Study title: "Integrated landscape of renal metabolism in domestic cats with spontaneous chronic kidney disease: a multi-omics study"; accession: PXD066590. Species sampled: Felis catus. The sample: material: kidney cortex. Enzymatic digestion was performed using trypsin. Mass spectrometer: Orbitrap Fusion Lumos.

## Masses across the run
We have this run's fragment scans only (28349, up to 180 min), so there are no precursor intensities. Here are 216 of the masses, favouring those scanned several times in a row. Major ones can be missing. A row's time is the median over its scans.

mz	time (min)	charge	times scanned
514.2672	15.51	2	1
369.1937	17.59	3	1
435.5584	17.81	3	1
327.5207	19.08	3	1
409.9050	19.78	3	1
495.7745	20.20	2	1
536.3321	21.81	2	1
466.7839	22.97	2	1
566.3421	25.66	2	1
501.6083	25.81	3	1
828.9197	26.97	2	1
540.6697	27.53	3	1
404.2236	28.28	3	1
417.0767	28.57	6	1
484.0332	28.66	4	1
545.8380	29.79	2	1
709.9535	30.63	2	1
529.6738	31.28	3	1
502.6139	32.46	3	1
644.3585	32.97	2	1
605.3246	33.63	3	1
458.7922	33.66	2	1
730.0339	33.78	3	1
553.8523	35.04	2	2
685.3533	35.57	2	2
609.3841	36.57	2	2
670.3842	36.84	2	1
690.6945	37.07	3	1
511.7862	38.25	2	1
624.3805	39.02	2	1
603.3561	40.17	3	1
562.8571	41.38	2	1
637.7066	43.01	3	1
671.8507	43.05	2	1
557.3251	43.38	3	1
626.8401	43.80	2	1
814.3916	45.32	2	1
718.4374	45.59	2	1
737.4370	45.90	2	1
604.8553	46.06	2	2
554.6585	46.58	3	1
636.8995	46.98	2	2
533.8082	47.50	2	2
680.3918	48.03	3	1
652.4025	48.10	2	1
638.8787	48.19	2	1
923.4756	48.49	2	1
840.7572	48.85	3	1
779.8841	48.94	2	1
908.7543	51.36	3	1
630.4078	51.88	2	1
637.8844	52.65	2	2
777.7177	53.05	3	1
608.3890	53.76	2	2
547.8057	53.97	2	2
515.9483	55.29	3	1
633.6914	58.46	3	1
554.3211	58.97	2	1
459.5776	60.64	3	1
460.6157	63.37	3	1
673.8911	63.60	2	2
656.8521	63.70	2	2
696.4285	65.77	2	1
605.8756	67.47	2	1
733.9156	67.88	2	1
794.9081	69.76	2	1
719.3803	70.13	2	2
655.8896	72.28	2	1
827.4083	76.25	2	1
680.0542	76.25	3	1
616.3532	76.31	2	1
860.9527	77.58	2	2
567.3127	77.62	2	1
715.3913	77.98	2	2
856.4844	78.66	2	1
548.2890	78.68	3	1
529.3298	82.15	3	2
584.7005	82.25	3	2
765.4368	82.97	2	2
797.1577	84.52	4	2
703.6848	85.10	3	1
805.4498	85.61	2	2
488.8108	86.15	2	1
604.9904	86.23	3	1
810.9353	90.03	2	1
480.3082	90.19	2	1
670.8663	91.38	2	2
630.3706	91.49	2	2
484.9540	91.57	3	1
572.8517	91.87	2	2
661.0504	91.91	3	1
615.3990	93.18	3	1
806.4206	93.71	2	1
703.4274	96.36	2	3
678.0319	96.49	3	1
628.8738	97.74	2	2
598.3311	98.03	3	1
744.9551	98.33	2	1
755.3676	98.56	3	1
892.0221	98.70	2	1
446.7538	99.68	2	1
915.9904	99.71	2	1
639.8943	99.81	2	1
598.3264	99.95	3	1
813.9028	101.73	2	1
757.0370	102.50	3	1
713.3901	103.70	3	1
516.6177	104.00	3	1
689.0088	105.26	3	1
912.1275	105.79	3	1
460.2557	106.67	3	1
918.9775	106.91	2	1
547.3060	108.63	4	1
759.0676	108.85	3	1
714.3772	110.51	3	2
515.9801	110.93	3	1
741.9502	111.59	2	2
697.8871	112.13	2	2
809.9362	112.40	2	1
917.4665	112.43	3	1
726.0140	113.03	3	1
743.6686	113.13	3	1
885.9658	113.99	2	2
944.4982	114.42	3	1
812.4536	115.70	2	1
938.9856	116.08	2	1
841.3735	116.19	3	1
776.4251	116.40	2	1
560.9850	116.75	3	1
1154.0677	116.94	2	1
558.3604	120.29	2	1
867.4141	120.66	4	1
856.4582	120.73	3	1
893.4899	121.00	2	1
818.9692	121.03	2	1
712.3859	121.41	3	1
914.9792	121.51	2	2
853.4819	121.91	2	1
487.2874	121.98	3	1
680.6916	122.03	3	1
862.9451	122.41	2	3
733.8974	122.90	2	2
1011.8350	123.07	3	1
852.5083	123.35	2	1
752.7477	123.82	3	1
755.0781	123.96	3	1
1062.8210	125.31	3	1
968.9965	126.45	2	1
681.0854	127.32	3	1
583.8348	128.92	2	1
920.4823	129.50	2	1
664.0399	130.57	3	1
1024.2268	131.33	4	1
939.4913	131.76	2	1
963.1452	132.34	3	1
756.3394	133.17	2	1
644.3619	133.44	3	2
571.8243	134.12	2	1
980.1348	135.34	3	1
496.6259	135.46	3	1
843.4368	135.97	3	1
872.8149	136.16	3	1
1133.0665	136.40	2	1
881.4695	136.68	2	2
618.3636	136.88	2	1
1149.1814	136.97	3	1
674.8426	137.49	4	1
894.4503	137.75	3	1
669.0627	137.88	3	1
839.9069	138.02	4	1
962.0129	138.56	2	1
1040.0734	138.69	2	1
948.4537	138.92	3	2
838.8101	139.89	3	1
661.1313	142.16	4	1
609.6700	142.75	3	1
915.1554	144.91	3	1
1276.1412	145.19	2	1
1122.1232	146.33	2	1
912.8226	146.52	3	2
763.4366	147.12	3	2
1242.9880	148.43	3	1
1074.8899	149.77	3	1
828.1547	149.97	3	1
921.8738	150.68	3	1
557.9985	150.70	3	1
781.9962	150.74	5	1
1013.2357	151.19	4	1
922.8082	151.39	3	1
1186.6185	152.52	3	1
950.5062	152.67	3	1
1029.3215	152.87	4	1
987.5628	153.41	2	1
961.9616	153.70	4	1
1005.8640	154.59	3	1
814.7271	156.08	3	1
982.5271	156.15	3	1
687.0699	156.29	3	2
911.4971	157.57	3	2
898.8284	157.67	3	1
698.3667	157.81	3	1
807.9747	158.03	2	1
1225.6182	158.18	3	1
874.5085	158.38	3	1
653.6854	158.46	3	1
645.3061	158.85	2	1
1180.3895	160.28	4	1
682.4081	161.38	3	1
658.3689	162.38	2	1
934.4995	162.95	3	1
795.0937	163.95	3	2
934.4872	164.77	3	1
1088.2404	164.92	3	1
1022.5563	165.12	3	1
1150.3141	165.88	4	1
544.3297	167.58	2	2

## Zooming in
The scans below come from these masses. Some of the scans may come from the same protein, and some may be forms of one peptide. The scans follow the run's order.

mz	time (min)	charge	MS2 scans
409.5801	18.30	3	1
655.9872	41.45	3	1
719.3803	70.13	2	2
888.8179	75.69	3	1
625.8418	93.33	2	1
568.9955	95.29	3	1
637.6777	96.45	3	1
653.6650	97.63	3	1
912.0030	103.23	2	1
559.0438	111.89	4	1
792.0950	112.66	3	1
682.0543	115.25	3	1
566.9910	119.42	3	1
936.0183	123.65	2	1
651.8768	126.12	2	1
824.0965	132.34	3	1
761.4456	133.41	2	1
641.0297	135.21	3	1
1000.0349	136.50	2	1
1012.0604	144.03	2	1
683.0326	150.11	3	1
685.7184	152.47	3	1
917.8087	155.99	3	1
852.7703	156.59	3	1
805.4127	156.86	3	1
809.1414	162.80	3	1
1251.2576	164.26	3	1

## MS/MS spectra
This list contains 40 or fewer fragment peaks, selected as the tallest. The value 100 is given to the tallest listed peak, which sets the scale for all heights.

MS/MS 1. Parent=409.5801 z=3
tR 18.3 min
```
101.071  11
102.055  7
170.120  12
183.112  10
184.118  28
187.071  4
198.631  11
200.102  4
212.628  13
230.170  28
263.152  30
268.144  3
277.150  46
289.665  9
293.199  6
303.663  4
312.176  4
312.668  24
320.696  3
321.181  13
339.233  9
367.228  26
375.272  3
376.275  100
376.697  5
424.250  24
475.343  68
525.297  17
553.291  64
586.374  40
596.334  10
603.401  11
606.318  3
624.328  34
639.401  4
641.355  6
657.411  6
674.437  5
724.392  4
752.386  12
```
Annotated peaks: 101.071 = immonium Q; 102.055 = immonium E; 184.118 = b1(2+); 187.071 = internal GE; 200.102 = internal AQ; 212.628 = b2(2+); 230.170 = tag ion; 268.144 = b3-H2O(2+); 277.150 = b3(2+); 303.663 = b4-H2O(2+); 312.668 = b4(2+); 339.233 = a1; 367.228 = b1; 376.275 = y1; 376.697 = b5(2+); 424.250 = b2; 475.343 = y2; 525.297 = a3; 553.291 = b3; 586.374 = y3-NH3; 596.334 = a4; 603.401 = y3; 606.318 = b4-H2O; 624.328 = b4; 657.411 = y4-NH3; 674.437 = y4; 724.392 = a5; 752.386 = b5
Peptide matches:
* [TMT6plex]-HGEAQVK[TMT6plex], probability 0.99
From: Phosphoglycerate mutase (PGAM1, A0ABI7Y6N8)

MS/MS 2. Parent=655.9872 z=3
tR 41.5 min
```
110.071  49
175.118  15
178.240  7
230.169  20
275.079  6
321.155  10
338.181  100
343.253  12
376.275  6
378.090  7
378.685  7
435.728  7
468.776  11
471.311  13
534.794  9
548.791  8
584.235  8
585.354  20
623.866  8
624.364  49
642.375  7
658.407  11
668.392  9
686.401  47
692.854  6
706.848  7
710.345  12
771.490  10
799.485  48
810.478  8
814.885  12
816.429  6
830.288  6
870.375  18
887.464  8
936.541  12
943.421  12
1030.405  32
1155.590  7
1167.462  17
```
Annotated peaks: 110.071 = immonium H; 175.118 = y1; 230.169 = tag ion; 321.155 = y2-NH3; 338.181 = y2; 343.253 = b1; 378.090 = internal C[Carbamidomethyl]C[Carbamidomethyl]G; 468.776 = b6(2+); 471.311 = b2; 548.791 = b7(2+); 584.235 = y9(2+); 585.354 = b3; 658.407 = a4; 668.392 = b4-H2O; 686.401 = b4; 706.848 = b10(2+); 710.345 = y6; 771.490 = a5; 799.485 = b5; 814.885 = b12(2+); 870.375 = y7; 936.541 = b6; 1030.405 = y8; 1167.462 = y9
Peptide matches:
* [TMT6plex]-IQNTLHC[Carbamidomethyl]C[Carbamidomethyl]GVTDYR, probability 0.99
From: Tetraspanin (TSPAN6, A0ABI7W416)

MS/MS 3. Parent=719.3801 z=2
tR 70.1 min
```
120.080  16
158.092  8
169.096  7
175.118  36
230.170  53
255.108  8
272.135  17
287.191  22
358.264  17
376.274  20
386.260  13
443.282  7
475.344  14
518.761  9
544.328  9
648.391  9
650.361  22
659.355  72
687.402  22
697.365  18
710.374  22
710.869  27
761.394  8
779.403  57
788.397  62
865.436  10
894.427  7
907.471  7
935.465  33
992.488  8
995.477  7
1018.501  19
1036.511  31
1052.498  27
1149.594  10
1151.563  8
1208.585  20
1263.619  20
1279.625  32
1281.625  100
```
Annotated peaks: 120.080 = immonium F; 158.092 = y1-NH3; 175.118 = y1; 230.170 = tag ion; 272.135 = y2-NH3; 287.191 = b1; 358.264 = a2; 386.260 = b2; 443.282 = b3; 544.328 = b4; 650.361 = y5; 659.355 = b5; 710.374 = p-H2O(2+); 710.869 = p-NH3(2+); 761.394 = y6-H2O; 779.403 = y6; 788.397 = b6; 894.427 = y7; 907.471 = a7; 935.465 = b7; 995.477 = y8; 1018.501 = b8-H2O; 1036.511 = b8; 1052.498 = y9; 1149.594 = b9; 1151.563 = y10
Peptide matches:
* [TMT6plex]-GVGTDEFTLNR, probability 0.99
From: Annexin (ANXA3, A0ABI7ZDA7)

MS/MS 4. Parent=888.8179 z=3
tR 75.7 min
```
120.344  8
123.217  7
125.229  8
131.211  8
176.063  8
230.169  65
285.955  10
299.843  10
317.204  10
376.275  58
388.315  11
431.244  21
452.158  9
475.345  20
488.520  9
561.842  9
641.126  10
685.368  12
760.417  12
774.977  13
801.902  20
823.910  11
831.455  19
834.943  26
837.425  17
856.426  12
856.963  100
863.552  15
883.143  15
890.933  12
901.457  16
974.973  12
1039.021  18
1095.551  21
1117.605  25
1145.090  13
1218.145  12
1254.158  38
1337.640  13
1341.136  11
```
Annotated peaks: 230.169 = tag ion; 317.204 = b1; 376.275 = y1; 431.244 = b2; 475.345 = y2; 774.977 = y9(2+); 801.902 = b10(2+); 837.425 = b11(2+); 863.552 = y5; 883.143 = p-NH3(3+); 901.457 = b12(2+); 974.973 = b13(2+); 1039.021 = b14(2+); 1095.551 = b15(2+); 1117.605 = y15(2+); 1145.090 = b16(2+)
Peptide matches:
* [TMT6plex]-SNPSENEEK[TMT6plex]EAQFQLVK[TMT6plex], probability 0.99
From: DnaJ homolog subfamily C member 3 (DNAJC3, A0ABI7Y6E4)

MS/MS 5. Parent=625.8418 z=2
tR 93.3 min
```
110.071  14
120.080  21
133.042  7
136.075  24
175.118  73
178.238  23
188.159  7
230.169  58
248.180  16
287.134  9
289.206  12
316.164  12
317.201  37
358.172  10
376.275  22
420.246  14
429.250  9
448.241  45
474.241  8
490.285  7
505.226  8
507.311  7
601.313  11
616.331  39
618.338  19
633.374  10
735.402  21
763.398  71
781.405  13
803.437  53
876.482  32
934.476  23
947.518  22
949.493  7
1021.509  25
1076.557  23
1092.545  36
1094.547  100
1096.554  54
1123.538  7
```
Annotated peaks: 120.080 = immonium F; 175.118 = y1; 230.169 = tag ion; 287.134 = y2-NH3; 289.206 = a1; 316.164 = internal PAF; 317.201 = b1; 358.172 = y3-NH3; 420.246 = a2; 429.250 = internal PAFL; 448.241 = b2; 616.331 = b4; 735.402 = a5; 763.398 = b5; 803.437 = y7; 876.482 = b6; 934.476 = y8; 947.518 = b7; 1076.557 = b8
Peptide matches:
* [TMT6plex]-SMPAFLAER, probability 0.99
From: Annexin (ANXA3, A0ABI7ZDA7)

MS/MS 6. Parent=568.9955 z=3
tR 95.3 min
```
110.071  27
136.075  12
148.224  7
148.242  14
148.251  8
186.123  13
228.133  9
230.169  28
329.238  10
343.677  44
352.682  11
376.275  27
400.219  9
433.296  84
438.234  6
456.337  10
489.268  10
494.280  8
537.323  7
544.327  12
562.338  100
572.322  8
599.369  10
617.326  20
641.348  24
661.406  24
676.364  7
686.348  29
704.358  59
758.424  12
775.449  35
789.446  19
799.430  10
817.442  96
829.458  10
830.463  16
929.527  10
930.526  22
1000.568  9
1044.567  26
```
Annotated peaks: 228.133 = internal IN; 230.169 = tag ion; 329.238 = b1; 376.275 = y1; 433.296 = y2; 489.268 = b2; 617.326 = b3; 661.406 = y4; 676.364 = a4; 686.348 = b4-H2O; 704.358 = b4; 758.424 = y5-NH3; 775.449 = y5; 789.446 = a5; 799.430 = b5-H2O; 817.442 = b5; 930.526 = b6; 1044.567 = b7
Peptide matches:
* [TMT6plex]-VC[Carbamidomethyl]QSLINLDGK[TMT6plex], probability 0.99
From: Phosphatidylinositol-4,5-bisphosphate 4-phosphatase (PIP4P2, A0ABI7XYY1)

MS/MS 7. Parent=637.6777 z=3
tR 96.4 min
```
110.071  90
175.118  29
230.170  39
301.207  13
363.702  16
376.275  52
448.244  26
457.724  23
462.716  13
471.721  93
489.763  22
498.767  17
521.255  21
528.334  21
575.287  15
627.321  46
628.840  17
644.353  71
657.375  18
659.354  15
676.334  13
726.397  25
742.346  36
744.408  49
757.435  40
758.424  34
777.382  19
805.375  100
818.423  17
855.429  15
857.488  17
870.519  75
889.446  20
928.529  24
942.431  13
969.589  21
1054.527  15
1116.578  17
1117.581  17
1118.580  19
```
Annotated peaks: 110.071 = immonium H; 175.118 = y1; 230.170 = tag ion; 462.716 = b6-H2O(2+); 471.721 = b6(2+); 521.255 = b7(2+); 575.287 = b3; 627.321 = y5-NH3; 644.353 = y5; 676.334 = b4; 757.435 = y6; 777.382 = a5; 805.375 = b5; 870.519 = y7; 942.431 = b6; 969.589 = y8
Peptide matches:
* [TMT6plex]-TEDTEHVIIPVC[Carbamidomethyl]LR, probability 0.99
From: Ubiquitin carboxyl-terminal hydrolase (USP15, A0ABI7XK19)

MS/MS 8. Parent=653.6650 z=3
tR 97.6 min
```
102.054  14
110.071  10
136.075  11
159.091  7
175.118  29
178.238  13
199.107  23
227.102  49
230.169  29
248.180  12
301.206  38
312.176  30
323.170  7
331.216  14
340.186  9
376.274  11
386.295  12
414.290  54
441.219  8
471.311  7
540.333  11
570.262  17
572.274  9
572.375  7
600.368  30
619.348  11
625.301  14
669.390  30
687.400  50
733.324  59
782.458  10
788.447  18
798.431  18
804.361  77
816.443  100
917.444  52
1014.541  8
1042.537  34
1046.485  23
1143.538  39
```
Annotated peaks: 102.054 = immonium E; 110.071 = immonium H; 136.075 = immonium Y; 159.091 = immonium W; 175.118 = y1; 199.107 = internal EP-CO; 227.102 = internal EP; 230.169 = tag ion; 301.206 = b1; 312.176 = y2; 340.186 = internal PEL; 386.295 = a2; 414.290 = b2; 441.219 = y3; 570.262 = y4; 572.274 = y9(2+); 572.375 = a3; 600.368 = b3; 669.390 = b4-H2O; 687.400 = b4; 733.324 = y5; 788.447 = a5; 798.431 = b5-H2O; 804.361 = y6; 816.443 = b5; 917.444 = y7; 1014.541 = a7; 1042.537 = b7; 1046.485 = y8; 1143.538 = y9
Peptide matches:
* [TMT6plex]-AIWSEPELAYEEHR, probability 0.99
From: Xaa-Arg dipeptidase (PM20D2, A0ABI7XM68)

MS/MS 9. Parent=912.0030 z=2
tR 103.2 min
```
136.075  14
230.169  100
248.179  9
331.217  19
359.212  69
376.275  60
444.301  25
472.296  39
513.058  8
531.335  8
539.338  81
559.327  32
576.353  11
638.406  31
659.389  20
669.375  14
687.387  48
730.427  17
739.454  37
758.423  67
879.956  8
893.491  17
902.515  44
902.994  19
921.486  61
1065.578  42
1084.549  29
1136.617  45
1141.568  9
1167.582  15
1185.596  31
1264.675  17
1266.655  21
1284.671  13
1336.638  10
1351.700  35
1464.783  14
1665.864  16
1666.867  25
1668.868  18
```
Annotated peaks: 136.075 = immonium Y; 230.169 = tag ion; 331.217 = a1; 359.212 = b1; 376.275 = y1; 444.301 = a2; 472.296 = b2; 531.335 = a3; 539.338 = y2; 559.327 = b3; 638.406 = y3; 659.389 = a4; 669.375 = b4-H2O; 687.387 = b4; 730.427 = a5; 739.454 = y4; 758.423 = b5; 893.491 = a6; 902.515 = y5; 902.994 = p-H2O(2+); 921.486 = b6; 1065.578 = y6; 1084.549 = b7; 1136.617 = y7; 1167.582 = b8-H2O; 1185.596 = b8; 1264.675 = y8; 1266.655 = b9-H2O; 1284.671 = b9; 1351.700 = y9; 1464.783 = y10
Peptide matches:
* [TMT6plex]-EISQAYYTVYK[TMT6plex], probability 0.99
From: Annexin (ANXA3, A0ABI7ZDA7)

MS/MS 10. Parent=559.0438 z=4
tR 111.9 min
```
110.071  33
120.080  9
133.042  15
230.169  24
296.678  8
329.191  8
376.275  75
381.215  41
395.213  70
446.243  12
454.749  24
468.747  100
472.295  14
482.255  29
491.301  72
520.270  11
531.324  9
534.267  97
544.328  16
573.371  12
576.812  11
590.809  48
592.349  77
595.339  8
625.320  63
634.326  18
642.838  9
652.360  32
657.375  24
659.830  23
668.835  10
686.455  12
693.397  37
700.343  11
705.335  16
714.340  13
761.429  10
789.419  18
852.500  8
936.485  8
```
Annotated peaks: 110.071 = immonium H; 120.080 = immonium F; 133.042 = immonium C(cam); 230.169 = tag ion; 296.678 = y3(2+); 376.275 = y1; 395.213 = b5(2+); 468.747 = b6(2+); 482.255 = b2; 491.301 = y2; 534.267 = b7(2+); 590.809 = b8(2+); 592.349 = y3; 595.339 = b3; 625.320 = b9-H2O(2+); 634.326 = b9(2+); 652.360 = b4; 693.397 = y4; 705.335 = b10-H2O(2+); 714.340 = b10(2+); 789.419 = b5; 936.485 = b6
Peptide matches:
* [TMT6plex]-HDLGHFMLSC[Carbamidomethyl]LTTDK[TMT6plex], probability 0.99
From: NAD(P)-binding domain-containing protein (BLVRB, A0ABI8AMX9)

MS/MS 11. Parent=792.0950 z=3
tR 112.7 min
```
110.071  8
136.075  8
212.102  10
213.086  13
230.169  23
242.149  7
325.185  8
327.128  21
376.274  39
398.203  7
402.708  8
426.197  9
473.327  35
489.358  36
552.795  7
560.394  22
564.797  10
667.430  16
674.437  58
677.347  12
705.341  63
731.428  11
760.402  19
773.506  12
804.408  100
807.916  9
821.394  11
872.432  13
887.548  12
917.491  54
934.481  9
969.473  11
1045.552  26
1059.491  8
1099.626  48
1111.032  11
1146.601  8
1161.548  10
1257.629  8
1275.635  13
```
Annotated peaks: 213.086 = internal PD; 230.169 = tag ion; 242.149 = internal LQ; 327.128 = internal PDN; 376.274 = y1; 426.197 = internal PDNV; 489.358 = y2; 560.394 = y3; 674.437 = y4; 677.347 = a4; 705.341 = b4; 773.506 = y5; 804.408 = b5; 887.548 = y6; 917.491 = b6; 1045.552 = b7; 1099.626 = y8; 1146.601 = b8; 1257.629 = b9-H2O; 1275.635 = b9
Peptide matches:
* [TMT6plex]-VC[Carbamidomethyl]SEVLQTEPDNVNALK[TMT6plex], probability 0.99
From: DnaJ homolog subfamily C member 3 (DNAJC3, A0ABI7Y6E4)

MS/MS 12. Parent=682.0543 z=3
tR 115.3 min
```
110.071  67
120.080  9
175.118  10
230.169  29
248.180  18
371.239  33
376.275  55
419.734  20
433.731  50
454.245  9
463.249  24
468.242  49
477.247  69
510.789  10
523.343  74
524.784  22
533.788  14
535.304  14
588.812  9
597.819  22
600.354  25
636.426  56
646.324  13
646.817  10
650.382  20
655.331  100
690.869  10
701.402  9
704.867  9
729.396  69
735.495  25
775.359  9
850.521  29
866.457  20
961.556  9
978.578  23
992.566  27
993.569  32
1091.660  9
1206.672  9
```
Annotated peaks: 110.071 = immonium H; 120.080 = immonium F; 230.169 = tag ion; 376.275 = y1; 433.731 = b5(2+); 468.242 = b6-H2O(2+); 477.247 = b6(2+); 523.343 = y2; 524.784 = b7-H2O(2+); 533.788 = b7(2+); 588.812 = b8-H2O(2+); 597.819 = b8(2+); 600.354 = b3; 636.426 = y3; 646.324 = b9-H2O(2+); 646.817 = b9-NH3(2+); 655.331 = b9(2+); 701.402 = a4; 704.867 = b10(2+); 729.396 = b4; 735.495 = y4; 850.521 = y5; 866.457 = b5; 961.556 = y6-NH3; 978.578 = y6; 1091.660 = y7
Peptide matches:
* [TMT6plex]-LQEEHSLQDVIFK[TMT6plex], probability 0.99
From: Endoplasmic reticulum-Golgi intermediate compartment protein (ERGIC2, A0ABI7YY71)

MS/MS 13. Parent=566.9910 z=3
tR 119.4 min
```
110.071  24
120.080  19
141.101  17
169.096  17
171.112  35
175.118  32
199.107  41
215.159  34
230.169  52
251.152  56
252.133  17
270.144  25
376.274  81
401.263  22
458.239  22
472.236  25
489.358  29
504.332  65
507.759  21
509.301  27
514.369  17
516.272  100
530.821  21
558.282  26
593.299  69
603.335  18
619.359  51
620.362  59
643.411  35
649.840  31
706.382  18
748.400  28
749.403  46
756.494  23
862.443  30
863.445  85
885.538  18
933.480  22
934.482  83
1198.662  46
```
Annotated peaks: 175.118 = y1; 230.169 = tag ion; 251.152 = b2(2+); 472.236 = b6(2+); 514.369 = y4; 593.299 = b8(2+); 643.411 = y5; 649.840 = b9(2+); 706.382 = b10(2+); 756.494 = y6; 885.538 = y7; 1198.662 = y10
Peptide matches:
* [TMT6plex]-RDPSEEIEILLR, probability 0.99
From: Ribosomal protein S6 kinase (RPS6KA1, A0ABI8A485)

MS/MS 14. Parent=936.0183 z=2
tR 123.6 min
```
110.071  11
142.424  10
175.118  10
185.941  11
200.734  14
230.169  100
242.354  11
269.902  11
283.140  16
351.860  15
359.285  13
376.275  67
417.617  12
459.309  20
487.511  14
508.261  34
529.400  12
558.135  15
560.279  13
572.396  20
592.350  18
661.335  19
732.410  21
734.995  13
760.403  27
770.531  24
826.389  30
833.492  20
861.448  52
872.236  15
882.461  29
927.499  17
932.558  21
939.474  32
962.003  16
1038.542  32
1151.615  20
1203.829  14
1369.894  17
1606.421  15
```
Annotated peaks: 230.169 = tag ion; 376.275 = y1; 508.261 = b2; 592.350 = y3; 826.389 = b5; 833.492 = y5; 927.499 = p-NH3(2+); 932.558 = y6; 939.474 = b6; 1038.542 = b7; 1151.615 = b8
Peptide matches:
* [TMT6plex]-YDNGFIVIQTDK[TMT6plex], probability 0.99
From: Anaphylatoxin-like domain-containing protein (A0ABI7X0R5)

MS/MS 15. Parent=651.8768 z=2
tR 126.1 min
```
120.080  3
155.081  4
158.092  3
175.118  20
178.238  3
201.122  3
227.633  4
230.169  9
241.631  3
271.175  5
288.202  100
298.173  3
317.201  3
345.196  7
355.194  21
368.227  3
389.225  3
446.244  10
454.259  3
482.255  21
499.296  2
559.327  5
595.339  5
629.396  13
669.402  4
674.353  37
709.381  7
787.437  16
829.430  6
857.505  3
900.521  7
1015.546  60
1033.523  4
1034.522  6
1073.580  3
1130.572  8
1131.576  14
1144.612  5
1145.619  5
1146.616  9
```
Annotated peaks: 158.092 = y1-NH3; 175.118 = y1; 230.169 = tag ion; 271.175 = y2-NH3; 288.202 = y2; 317.201 = b1; 446.244 = b2; 559.327 = b3; 629.396 = y5; 674.353 = b4; 787.437 = b5; 857.505 = y7; 900.521 = b6; 1015.546 = b7
Peptide matches:
* [TMT6plex]-SEIDLLDIR, probability 0.99
From: Annexin (ANXA3, A0ABI7ZDA7)

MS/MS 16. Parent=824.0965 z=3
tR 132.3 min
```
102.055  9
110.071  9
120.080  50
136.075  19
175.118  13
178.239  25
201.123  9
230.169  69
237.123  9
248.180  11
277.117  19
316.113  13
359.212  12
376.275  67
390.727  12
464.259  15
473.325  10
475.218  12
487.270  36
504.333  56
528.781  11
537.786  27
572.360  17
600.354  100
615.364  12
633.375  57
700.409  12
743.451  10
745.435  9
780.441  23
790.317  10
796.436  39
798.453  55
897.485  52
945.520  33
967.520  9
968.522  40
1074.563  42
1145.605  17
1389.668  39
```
Annotated peaks: 102.055 = immonium E; 120.080 = immonium F; 136.075 = immonium Y; 230.169 = tag ion; 277.117 = internal FE; 316.113 = internal AED; 359.212 = b1; 376.275 = y1; 475.218 = internal PTFE; 487.270 = b2; 504.333 = y2; 572.360 = a3; 600.354 = b3; 615.364 = y3-H2O; 633.375 = y3; 780.441 = b5-H2O; 796.436 = y4; 798.453 = b5; 897.485 = y5; 945.520 = b6; 968.522 = y6; 1074.563 = b7; 1145.605 = b8; 1389.668 = b10
Peptide matches:
* [TMT6plex]-EQLPTFEAEDIATYEQK[TMT6plex], probability 0.99
From: Mitochondrial ribosomal protein S27 (MRPS27, A0ABI7Y8N7)

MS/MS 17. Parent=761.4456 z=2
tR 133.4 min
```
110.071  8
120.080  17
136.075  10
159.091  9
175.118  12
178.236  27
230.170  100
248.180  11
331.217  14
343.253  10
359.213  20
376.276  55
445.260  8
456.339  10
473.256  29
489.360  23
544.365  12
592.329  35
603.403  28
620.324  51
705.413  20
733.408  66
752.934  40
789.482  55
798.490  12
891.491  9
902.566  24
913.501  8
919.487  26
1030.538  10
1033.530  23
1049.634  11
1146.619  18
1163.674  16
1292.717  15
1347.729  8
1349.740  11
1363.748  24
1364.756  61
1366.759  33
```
Annotated peaks: 120.080 = immonium F; 159.091 = immonium W; 230.170 = tag ion; 331.217 = a1; 359.213 = b1; 376.276 = y1; 445.260 = a2; 473.256 = b2; 489.360 = y2; 592.329 = a3; 603.403 = y3; 620.324 = b3; 705.413 = a4; 733.408 = b4; 752.934 = p-NH3(2+); 789.482 = y4; 891.491 = a5; 902.566 = y5; 919.487 = b5; 1033.530 = b6; 1049.634 = y6; 1146.619 = b7; 1163.674 = y7
Peptide matches:
* [TMT6plex]-ENFIWNLK[TMT6plex], probability 0.99
From: Hydroxylysine kinase (HYKK, A0ABI7XHB0)

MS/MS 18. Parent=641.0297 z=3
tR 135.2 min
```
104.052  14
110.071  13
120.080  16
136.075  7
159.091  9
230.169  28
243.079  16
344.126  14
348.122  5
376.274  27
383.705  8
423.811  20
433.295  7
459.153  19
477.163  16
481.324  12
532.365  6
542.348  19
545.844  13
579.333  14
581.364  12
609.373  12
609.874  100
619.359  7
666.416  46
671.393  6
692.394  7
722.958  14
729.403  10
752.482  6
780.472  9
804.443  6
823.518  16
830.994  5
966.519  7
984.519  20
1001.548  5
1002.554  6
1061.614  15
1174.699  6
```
Annotated peaks: 104.052 = immonium M; 230.169 = tag ion; 243.079 = b2-H2O; 344.126 = b3-H2O; 348.122 = internal MTD; 376.274 = y1; 423.811 = y3(2+); 459.153 = b4-H2O; 477.163 = b4; 481.324 = y4(2+); 545.844 = y5(2+); 581.364 = y6(2+); 609.874 = y7(2+); 666.416 = y8(2+); 722.958 = y9(2+); 780.472 = y10(2+); 830.994 = y11(2+)
Peptide matches:
* [Acetyl]-SMTDLLGAEDIK[TMT6plex]K[TMT6plex], probability 0.99
From: Parvalbumin alpha (PVALB, P80079)

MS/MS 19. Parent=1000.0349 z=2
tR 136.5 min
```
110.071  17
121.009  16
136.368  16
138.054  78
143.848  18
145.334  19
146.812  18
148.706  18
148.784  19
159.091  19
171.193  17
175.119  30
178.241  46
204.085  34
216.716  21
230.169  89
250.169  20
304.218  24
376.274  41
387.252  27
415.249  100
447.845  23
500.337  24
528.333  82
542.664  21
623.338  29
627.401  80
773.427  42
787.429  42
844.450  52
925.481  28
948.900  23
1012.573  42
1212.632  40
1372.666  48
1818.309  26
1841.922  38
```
Annotated peaks: 159.091 = immonium W; 175.119 = y1; 230.169 = tag ion; 387.252 = a2; 415.249 = b2; 500.337 = a3; 528.333 = b3; 627.401 = b4; 773.427 = y6; 787.429 = b5; 844.450 = b6; 1212.632 = y11; 1372.666 = y12
Peptide matches:
* [TMT6plex]-GQLVC[Carbamidomethyl]GPVGEGLLWER, probability 0.90
From: cysteine--tRNA ligase (CARS2, A0ABI7WHH2)

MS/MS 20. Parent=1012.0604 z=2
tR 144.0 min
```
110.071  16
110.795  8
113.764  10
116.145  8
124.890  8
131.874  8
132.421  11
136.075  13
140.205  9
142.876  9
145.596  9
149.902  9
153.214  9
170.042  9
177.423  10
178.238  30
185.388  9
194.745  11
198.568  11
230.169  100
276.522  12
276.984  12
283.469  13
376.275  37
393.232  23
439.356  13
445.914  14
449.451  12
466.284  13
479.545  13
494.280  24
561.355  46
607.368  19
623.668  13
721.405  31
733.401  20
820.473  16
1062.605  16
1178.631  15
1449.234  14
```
Annotated peaks: 136.075 = immonium Y; 230.169 = tag ion; 376.275 = y1; 393.232 = b1; 466.284 = a2; 494.280 = b2; 561.355 = y3; 607.368 = b3; 721.405 = b4; 733.401 = y5; 820.473 = b5; 1062.605 = b7
Peptide matches:
* [TMT6plex]-YTLNVLEDLGDGQK[TMT6plex], probability 0.99
From: Plastin-3 (PLS3, A0ABI7VY50)

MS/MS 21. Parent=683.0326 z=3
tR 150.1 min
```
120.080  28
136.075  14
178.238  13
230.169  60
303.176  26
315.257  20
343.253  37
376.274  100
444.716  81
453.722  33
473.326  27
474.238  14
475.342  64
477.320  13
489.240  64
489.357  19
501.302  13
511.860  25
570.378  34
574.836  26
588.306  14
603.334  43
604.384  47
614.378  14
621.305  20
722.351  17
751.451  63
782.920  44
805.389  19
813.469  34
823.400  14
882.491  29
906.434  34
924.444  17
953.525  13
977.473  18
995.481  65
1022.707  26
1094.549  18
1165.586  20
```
Annotated peaks: 120.080 = immonium F; 230.169 = tag ion; 376.274 = y1; 474.238 = b2; 475.342 = y2; 604.384 = y3; 621.305 = b3; 722.351 = b4; 751.451 = y4; 805.389 = b5-H2O; 823.400 = b5; 882.491 = y5; 906.434 = b6-H2O; 924.444 = b6; 953.525 = y6; 977.473 = b7-H2O; 995.481 = b7; 1094.549 = b8; 1165.586 = b9
Peptide matches:
* [TMT6plex]-EDFTTTAVAMFEVK[TMT6plex], probability 0.99
From: Anaphylatoxin-like domain-containing protein (A0ABI7X0R5)

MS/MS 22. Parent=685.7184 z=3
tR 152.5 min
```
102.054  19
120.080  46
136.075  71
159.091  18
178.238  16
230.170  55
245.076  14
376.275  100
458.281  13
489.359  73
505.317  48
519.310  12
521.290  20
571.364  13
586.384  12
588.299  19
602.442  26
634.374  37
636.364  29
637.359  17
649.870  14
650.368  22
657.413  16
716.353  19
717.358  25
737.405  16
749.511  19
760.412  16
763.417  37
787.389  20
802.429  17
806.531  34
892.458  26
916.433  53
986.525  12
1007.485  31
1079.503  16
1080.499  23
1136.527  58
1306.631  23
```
Annotated peaks: 102.054 = immonium E; 120.080 = immonium F; 230.170 = tag ion; 245.076 = internal ED; 376.275 = y1; 489.359 = y2; 521.290 = b3; 602.442 = y3; 634.374 = b4; 749.511 = y4; 763.417 = b5; 806.531 = y5; 892.458 = b6; 1007.485 = b7; 1136.527 = b8; 1306.631 = b10
Peptide matches:
* [TMT6plex]-SGFIEEDELGFILK[TMT6plex], probability 0.99
From: Parvalbumin alpha (PVALB, P80079)

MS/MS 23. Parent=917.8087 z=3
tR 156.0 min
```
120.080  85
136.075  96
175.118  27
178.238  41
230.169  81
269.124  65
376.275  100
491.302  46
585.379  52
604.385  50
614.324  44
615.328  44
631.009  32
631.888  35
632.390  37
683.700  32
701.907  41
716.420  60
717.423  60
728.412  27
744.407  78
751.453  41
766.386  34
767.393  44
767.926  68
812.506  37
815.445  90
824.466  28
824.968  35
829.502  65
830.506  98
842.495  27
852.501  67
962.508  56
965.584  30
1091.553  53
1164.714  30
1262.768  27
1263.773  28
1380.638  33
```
Annotated peaks: 120.080 = immonium F; 136.075 = immonium Y; 230.169 = tag ion; 376.275 = y1; 491.302 = y2; 604.385 = y3; 744.407 = b5; 751.453 = y4; 815.445 = b6; 852.501 = y5; 962.508 = b7; 965.584 = y6; 1091.553 = b8; 1380.638 = b11
Peptide matches:
* [TMT6plex]-SQALDAFESSDYTAAITFLDK[TMT6plex], probability 0.99
From: DnaJ homolog subfamily C member 3 (DNAJC3, A0ABI7Y6E4)
Probable co-eluting peptide: [TMT6plex]-EILMIPGNVFYTDTSAPSPYFR, charge 3, m/z 916.47; its peaks: 175.118 = y1; 585.379 = b3; 716.420 = b4; 766.386 = y6; 829.502 = b5

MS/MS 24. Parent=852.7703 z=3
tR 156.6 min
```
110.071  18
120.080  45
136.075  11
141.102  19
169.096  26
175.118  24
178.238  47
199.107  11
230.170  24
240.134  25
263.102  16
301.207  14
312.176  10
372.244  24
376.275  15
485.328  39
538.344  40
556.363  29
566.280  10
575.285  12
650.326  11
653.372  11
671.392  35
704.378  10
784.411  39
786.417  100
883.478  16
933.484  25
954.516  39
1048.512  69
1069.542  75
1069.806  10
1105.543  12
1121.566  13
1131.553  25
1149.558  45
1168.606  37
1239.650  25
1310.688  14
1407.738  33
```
Annotated peaks: 110.071 = immonium H; 120.080 = immonium F; 141.102 = internal PA-CO; 169.096 = internal PA; 175.118 = y1; 199.107 = internal TP; 230.170 = tag ion; 240.134 = internal PAA; 263.102 = internal DF; 301.207 = b1; 312.176 = y2; 372.244 = b2; 485.328 = b3; 538.344 = y4; 556.363 = b4; 653.372 = y5; 671.392 = b5; 704.378 = y13(2+); 784.411 = y6; 786.417 = b6; 883.478 = y7; 933.484 = b7; 954.516 = y8; 1048.512 = b8; 1069.542 = y9; 1121.566 = a9; 1131.553 = b9-H2O; 1149.558 = b9; 1168.606 = y10; 1239.650 = y11; 1310.688 = y12; 1407.738 = y13
Peptide matches:
* [TMT6plex]-AALADDFDTPAAVDAVMDLIHR, probability 0.99
From: cysteine--tRNA ligase (CARS2, A0ABI7WHH2)

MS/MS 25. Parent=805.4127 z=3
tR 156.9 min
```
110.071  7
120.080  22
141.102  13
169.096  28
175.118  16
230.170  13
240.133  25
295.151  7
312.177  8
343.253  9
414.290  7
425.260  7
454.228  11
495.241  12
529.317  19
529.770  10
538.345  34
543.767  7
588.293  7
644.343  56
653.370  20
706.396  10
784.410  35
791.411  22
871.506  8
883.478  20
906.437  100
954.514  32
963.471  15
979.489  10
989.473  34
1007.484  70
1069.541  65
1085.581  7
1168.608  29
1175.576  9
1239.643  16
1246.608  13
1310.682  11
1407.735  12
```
Compared with scan 24, the neutral mass is about 142.07 Da lighter. Recurring here: that scan's y6, y7, y8, y9, y10, y11, y12 and y13. Moved by the same mass: that scan's b3 to 343.253 (b1 here), b4 to 414.290 (b2 here), b5 to 529.317 (b3 here), b6 to 644.343 (b4 here), b7 to 791.411 (b5 here).
Annotated peaks: 110.071 = immonium H; 120.080 = immonium F; 141.102 = internal PA-CO; 169.096 = internal PA; 175.118 = y1; 230.170 = tag ion; 240.133 = internal PAA; 295.151 = y2-NH3; 312.177 = y2; 343.253 = b1; 414.290 = b2; 425.260 = y3; 454.228 = internal PAAVD; 529.317 = b3; 538.345 = y4; 644.343 = b4; 653.370 = y5; 784.410 = y6; 791.411 = b5; 883.478 = y7; 906.437 = b6; 954.514 = y8; 979.489 = a7; 989.473 = b7-H2O; 1007.484 = b7; 1069.541 = y9; 1168.608 = y10; 1175.576 = b9; 1239.643 = y11; 1246.608 = b10; 1310.682 = y12; 1407.735 = y13
Peptide matches:
* [TMT6plex]-LADDFDTPAAVDAVMDLIHR, probability 0.99
From: cysteine--tRNA ligase (CARS2, A0ABI7WHH2)

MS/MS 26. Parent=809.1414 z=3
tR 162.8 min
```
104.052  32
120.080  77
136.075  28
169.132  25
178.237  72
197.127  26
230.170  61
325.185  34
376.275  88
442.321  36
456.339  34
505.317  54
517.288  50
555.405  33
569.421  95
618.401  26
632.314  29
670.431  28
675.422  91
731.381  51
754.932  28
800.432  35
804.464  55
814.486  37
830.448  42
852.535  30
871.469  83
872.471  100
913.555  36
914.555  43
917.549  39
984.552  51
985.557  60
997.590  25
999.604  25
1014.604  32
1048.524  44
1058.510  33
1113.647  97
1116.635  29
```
Annotated peaks: 120.080 = immonium F; 169.132 = internal PV-CO; 197.127 = internal PV; 230.170 = tag ion; 325.185 = internal PVQ; 376.275 = y1; 456.339 = b2; 505.317 = y2; 569.421 = b3; 618.401 = y3; 675.422 = y4; 804.464 = y5; 852.535 = b6; 871.469 = y14-H2O(2+); 917.549 = y6; 999.604 = b7; 1113.647 = b8; 1116.635 = y8
Peptide matches:
* [TMT6plex]-ILLPEGFNPVQALEGLEK[TMT6plex], probability 0.99
From: BEACH domain-containing protein (WDR81, A0ABI8AJJ9)

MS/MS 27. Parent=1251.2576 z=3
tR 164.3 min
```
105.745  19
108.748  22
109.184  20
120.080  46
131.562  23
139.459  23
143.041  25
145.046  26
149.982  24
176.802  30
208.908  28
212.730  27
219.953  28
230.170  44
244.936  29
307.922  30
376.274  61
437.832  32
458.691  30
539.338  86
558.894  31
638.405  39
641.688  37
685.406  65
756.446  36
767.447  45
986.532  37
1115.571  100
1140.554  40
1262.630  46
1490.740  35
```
Annotated peaks: none
Peptide matches: unknown

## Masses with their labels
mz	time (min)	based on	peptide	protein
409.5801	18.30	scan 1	[TMT6plex]-HGEAQVK[TMT6plex]	PGAM1
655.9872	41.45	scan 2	[TMT6plex]-IQNTLHC[Carbamidomethyl]C[Carbamidomethyl]GVTDYR	TSPAN6
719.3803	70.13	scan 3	[TMT6plex]-GVGTDEFTLNR	ANXA3
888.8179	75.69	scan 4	[TMT6plex]-SNPSENEEK[TMT6plex]EAQFQLVK[TMT6plex]	DNAJC3
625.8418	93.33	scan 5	[TMT6plex]-SMPAFLAER	ANXA3
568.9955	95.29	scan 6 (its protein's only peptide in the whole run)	[TMT6plex]-VC[Carbamidomethyl]QSLINLDGK[TMT6plex]	PIP4P2 (rests on one peptide)
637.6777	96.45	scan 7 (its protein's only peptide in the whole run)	[TMT6plex]-TEDTEHVIIPVC[Carbamidomethyl]LR	USP15 (rests on one peptide)
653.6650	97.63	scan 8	[TMT6plex]-AIWSEPELAYEEHR	PM20D2
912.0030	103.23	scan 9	[TMT6plex]-EISQAYYTVYK[TMT6plex]	ANXA3
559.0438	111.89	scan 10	[TMT6plex]-HDLGHFMLSC[Carbamidomethyl]LTTDK[TMT6plex]	BLVRB
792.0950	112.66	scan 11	[TMT6plex]-VC[Carbamidomethyl]SEVLQTEPDNVNALK[TMT6plex]	DNAJC3
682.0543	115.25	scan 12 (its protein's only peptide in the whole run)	[TMT6plex]-LQEEHSLQDVIFK[TMT6plex]	ERGIC2 (rests on one peptide)
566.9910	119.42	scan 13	[TMT6plex]-RDPSEEIEILLR	RPS6KA1
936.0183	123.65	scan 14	[TMT6plex]-YDNGFIVIQTDK[TMT6plex]	Anaphylatoxin-like domain-containing protein (A0ABI7X0R5)
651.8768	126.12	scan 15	[TMT6plex]-SEIDLLDIR	ANXA3
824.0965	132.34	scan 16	[TMT6plex]-EQLPTFEAEDIATYEQK[TMT6plex]	MRPS27
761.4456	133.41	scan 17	[TMT6plex]-ENFIWNLK[TMT6plex]	HYKK
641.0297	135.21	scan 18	[Acetyl]-SMTDLLGAEDIK[TMT6plex]K[TMT6plex]	PVALB
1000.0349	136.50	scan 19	[TMT6plex]-GQLVC[Carbamidomethyl]GPVGEGLLWER	CARS2
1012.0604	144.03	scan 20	[TMT6plex]-YTLNVLEDLGDGQK[TMT6plex]	PLS3
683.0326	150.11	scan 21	[TMT6plex]-EDFTTTAVAMFEVK[TMT6plex]	Anaphylatoxin-like domain-containing protein (A0ABI7X0R5)
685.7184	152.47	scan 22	[TMT6plex]-SGFIEEDELGFILK[TMT6plex]	PVALB
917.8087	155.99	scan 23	[TMT6plex]-SQALDAFESSDYTAAITFLDK[TMT6plex]	DNAJC3
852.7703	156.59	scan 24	[TMT6plex]-AALADDFDTPAAVDAVMDLIHR	CARS2
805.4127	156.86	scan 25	[TMT6plex]-LADDFDTPAAVDAVMDLIHR	CARS2
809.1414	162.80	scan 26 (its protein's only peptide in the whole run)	[TMT6plex]-ILLPEGFNPVQALEGLEK[TMT6plex]	WDR81 (rests on one peptide)
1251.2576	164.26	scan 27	unassigned	-

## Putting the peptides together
- Scans 3, 5, 9 and 15: 4 peptides of Annexin (ANXA3, A0ABI7ZDA7). These scans cover residues 127-137, 249-257, 264-274 and 280-288 of its 336 residues.
- Scans 4, 11 and 23: 3 peptides of DnaJ homolog subfamily C member 3 (DNAJC3, A0ABI7Y6E4). These scans cover residues 134-150, 159-179 and 328-344 of its 504 residues.
- Scans 14 and 21: 2 peptides of Anaphylatoxin-like domain-containing protein (A0ABI7X0R5). These scans cover residues 157-168 and 243-256 of its 336 residues.
- Scans 18 and 22: 2 peptides of Parvalbumin alpha (PVALB, P80079). These scans cover residues 2-14 and 56-69 of its 110 residues.
- Scans 19, 24 and 25: 3 peptides of cysteine--tRNA ligase (CARS2, A0ABI7WHH2). These scans cover residues 609-624 and 634-655 of its 786 residues.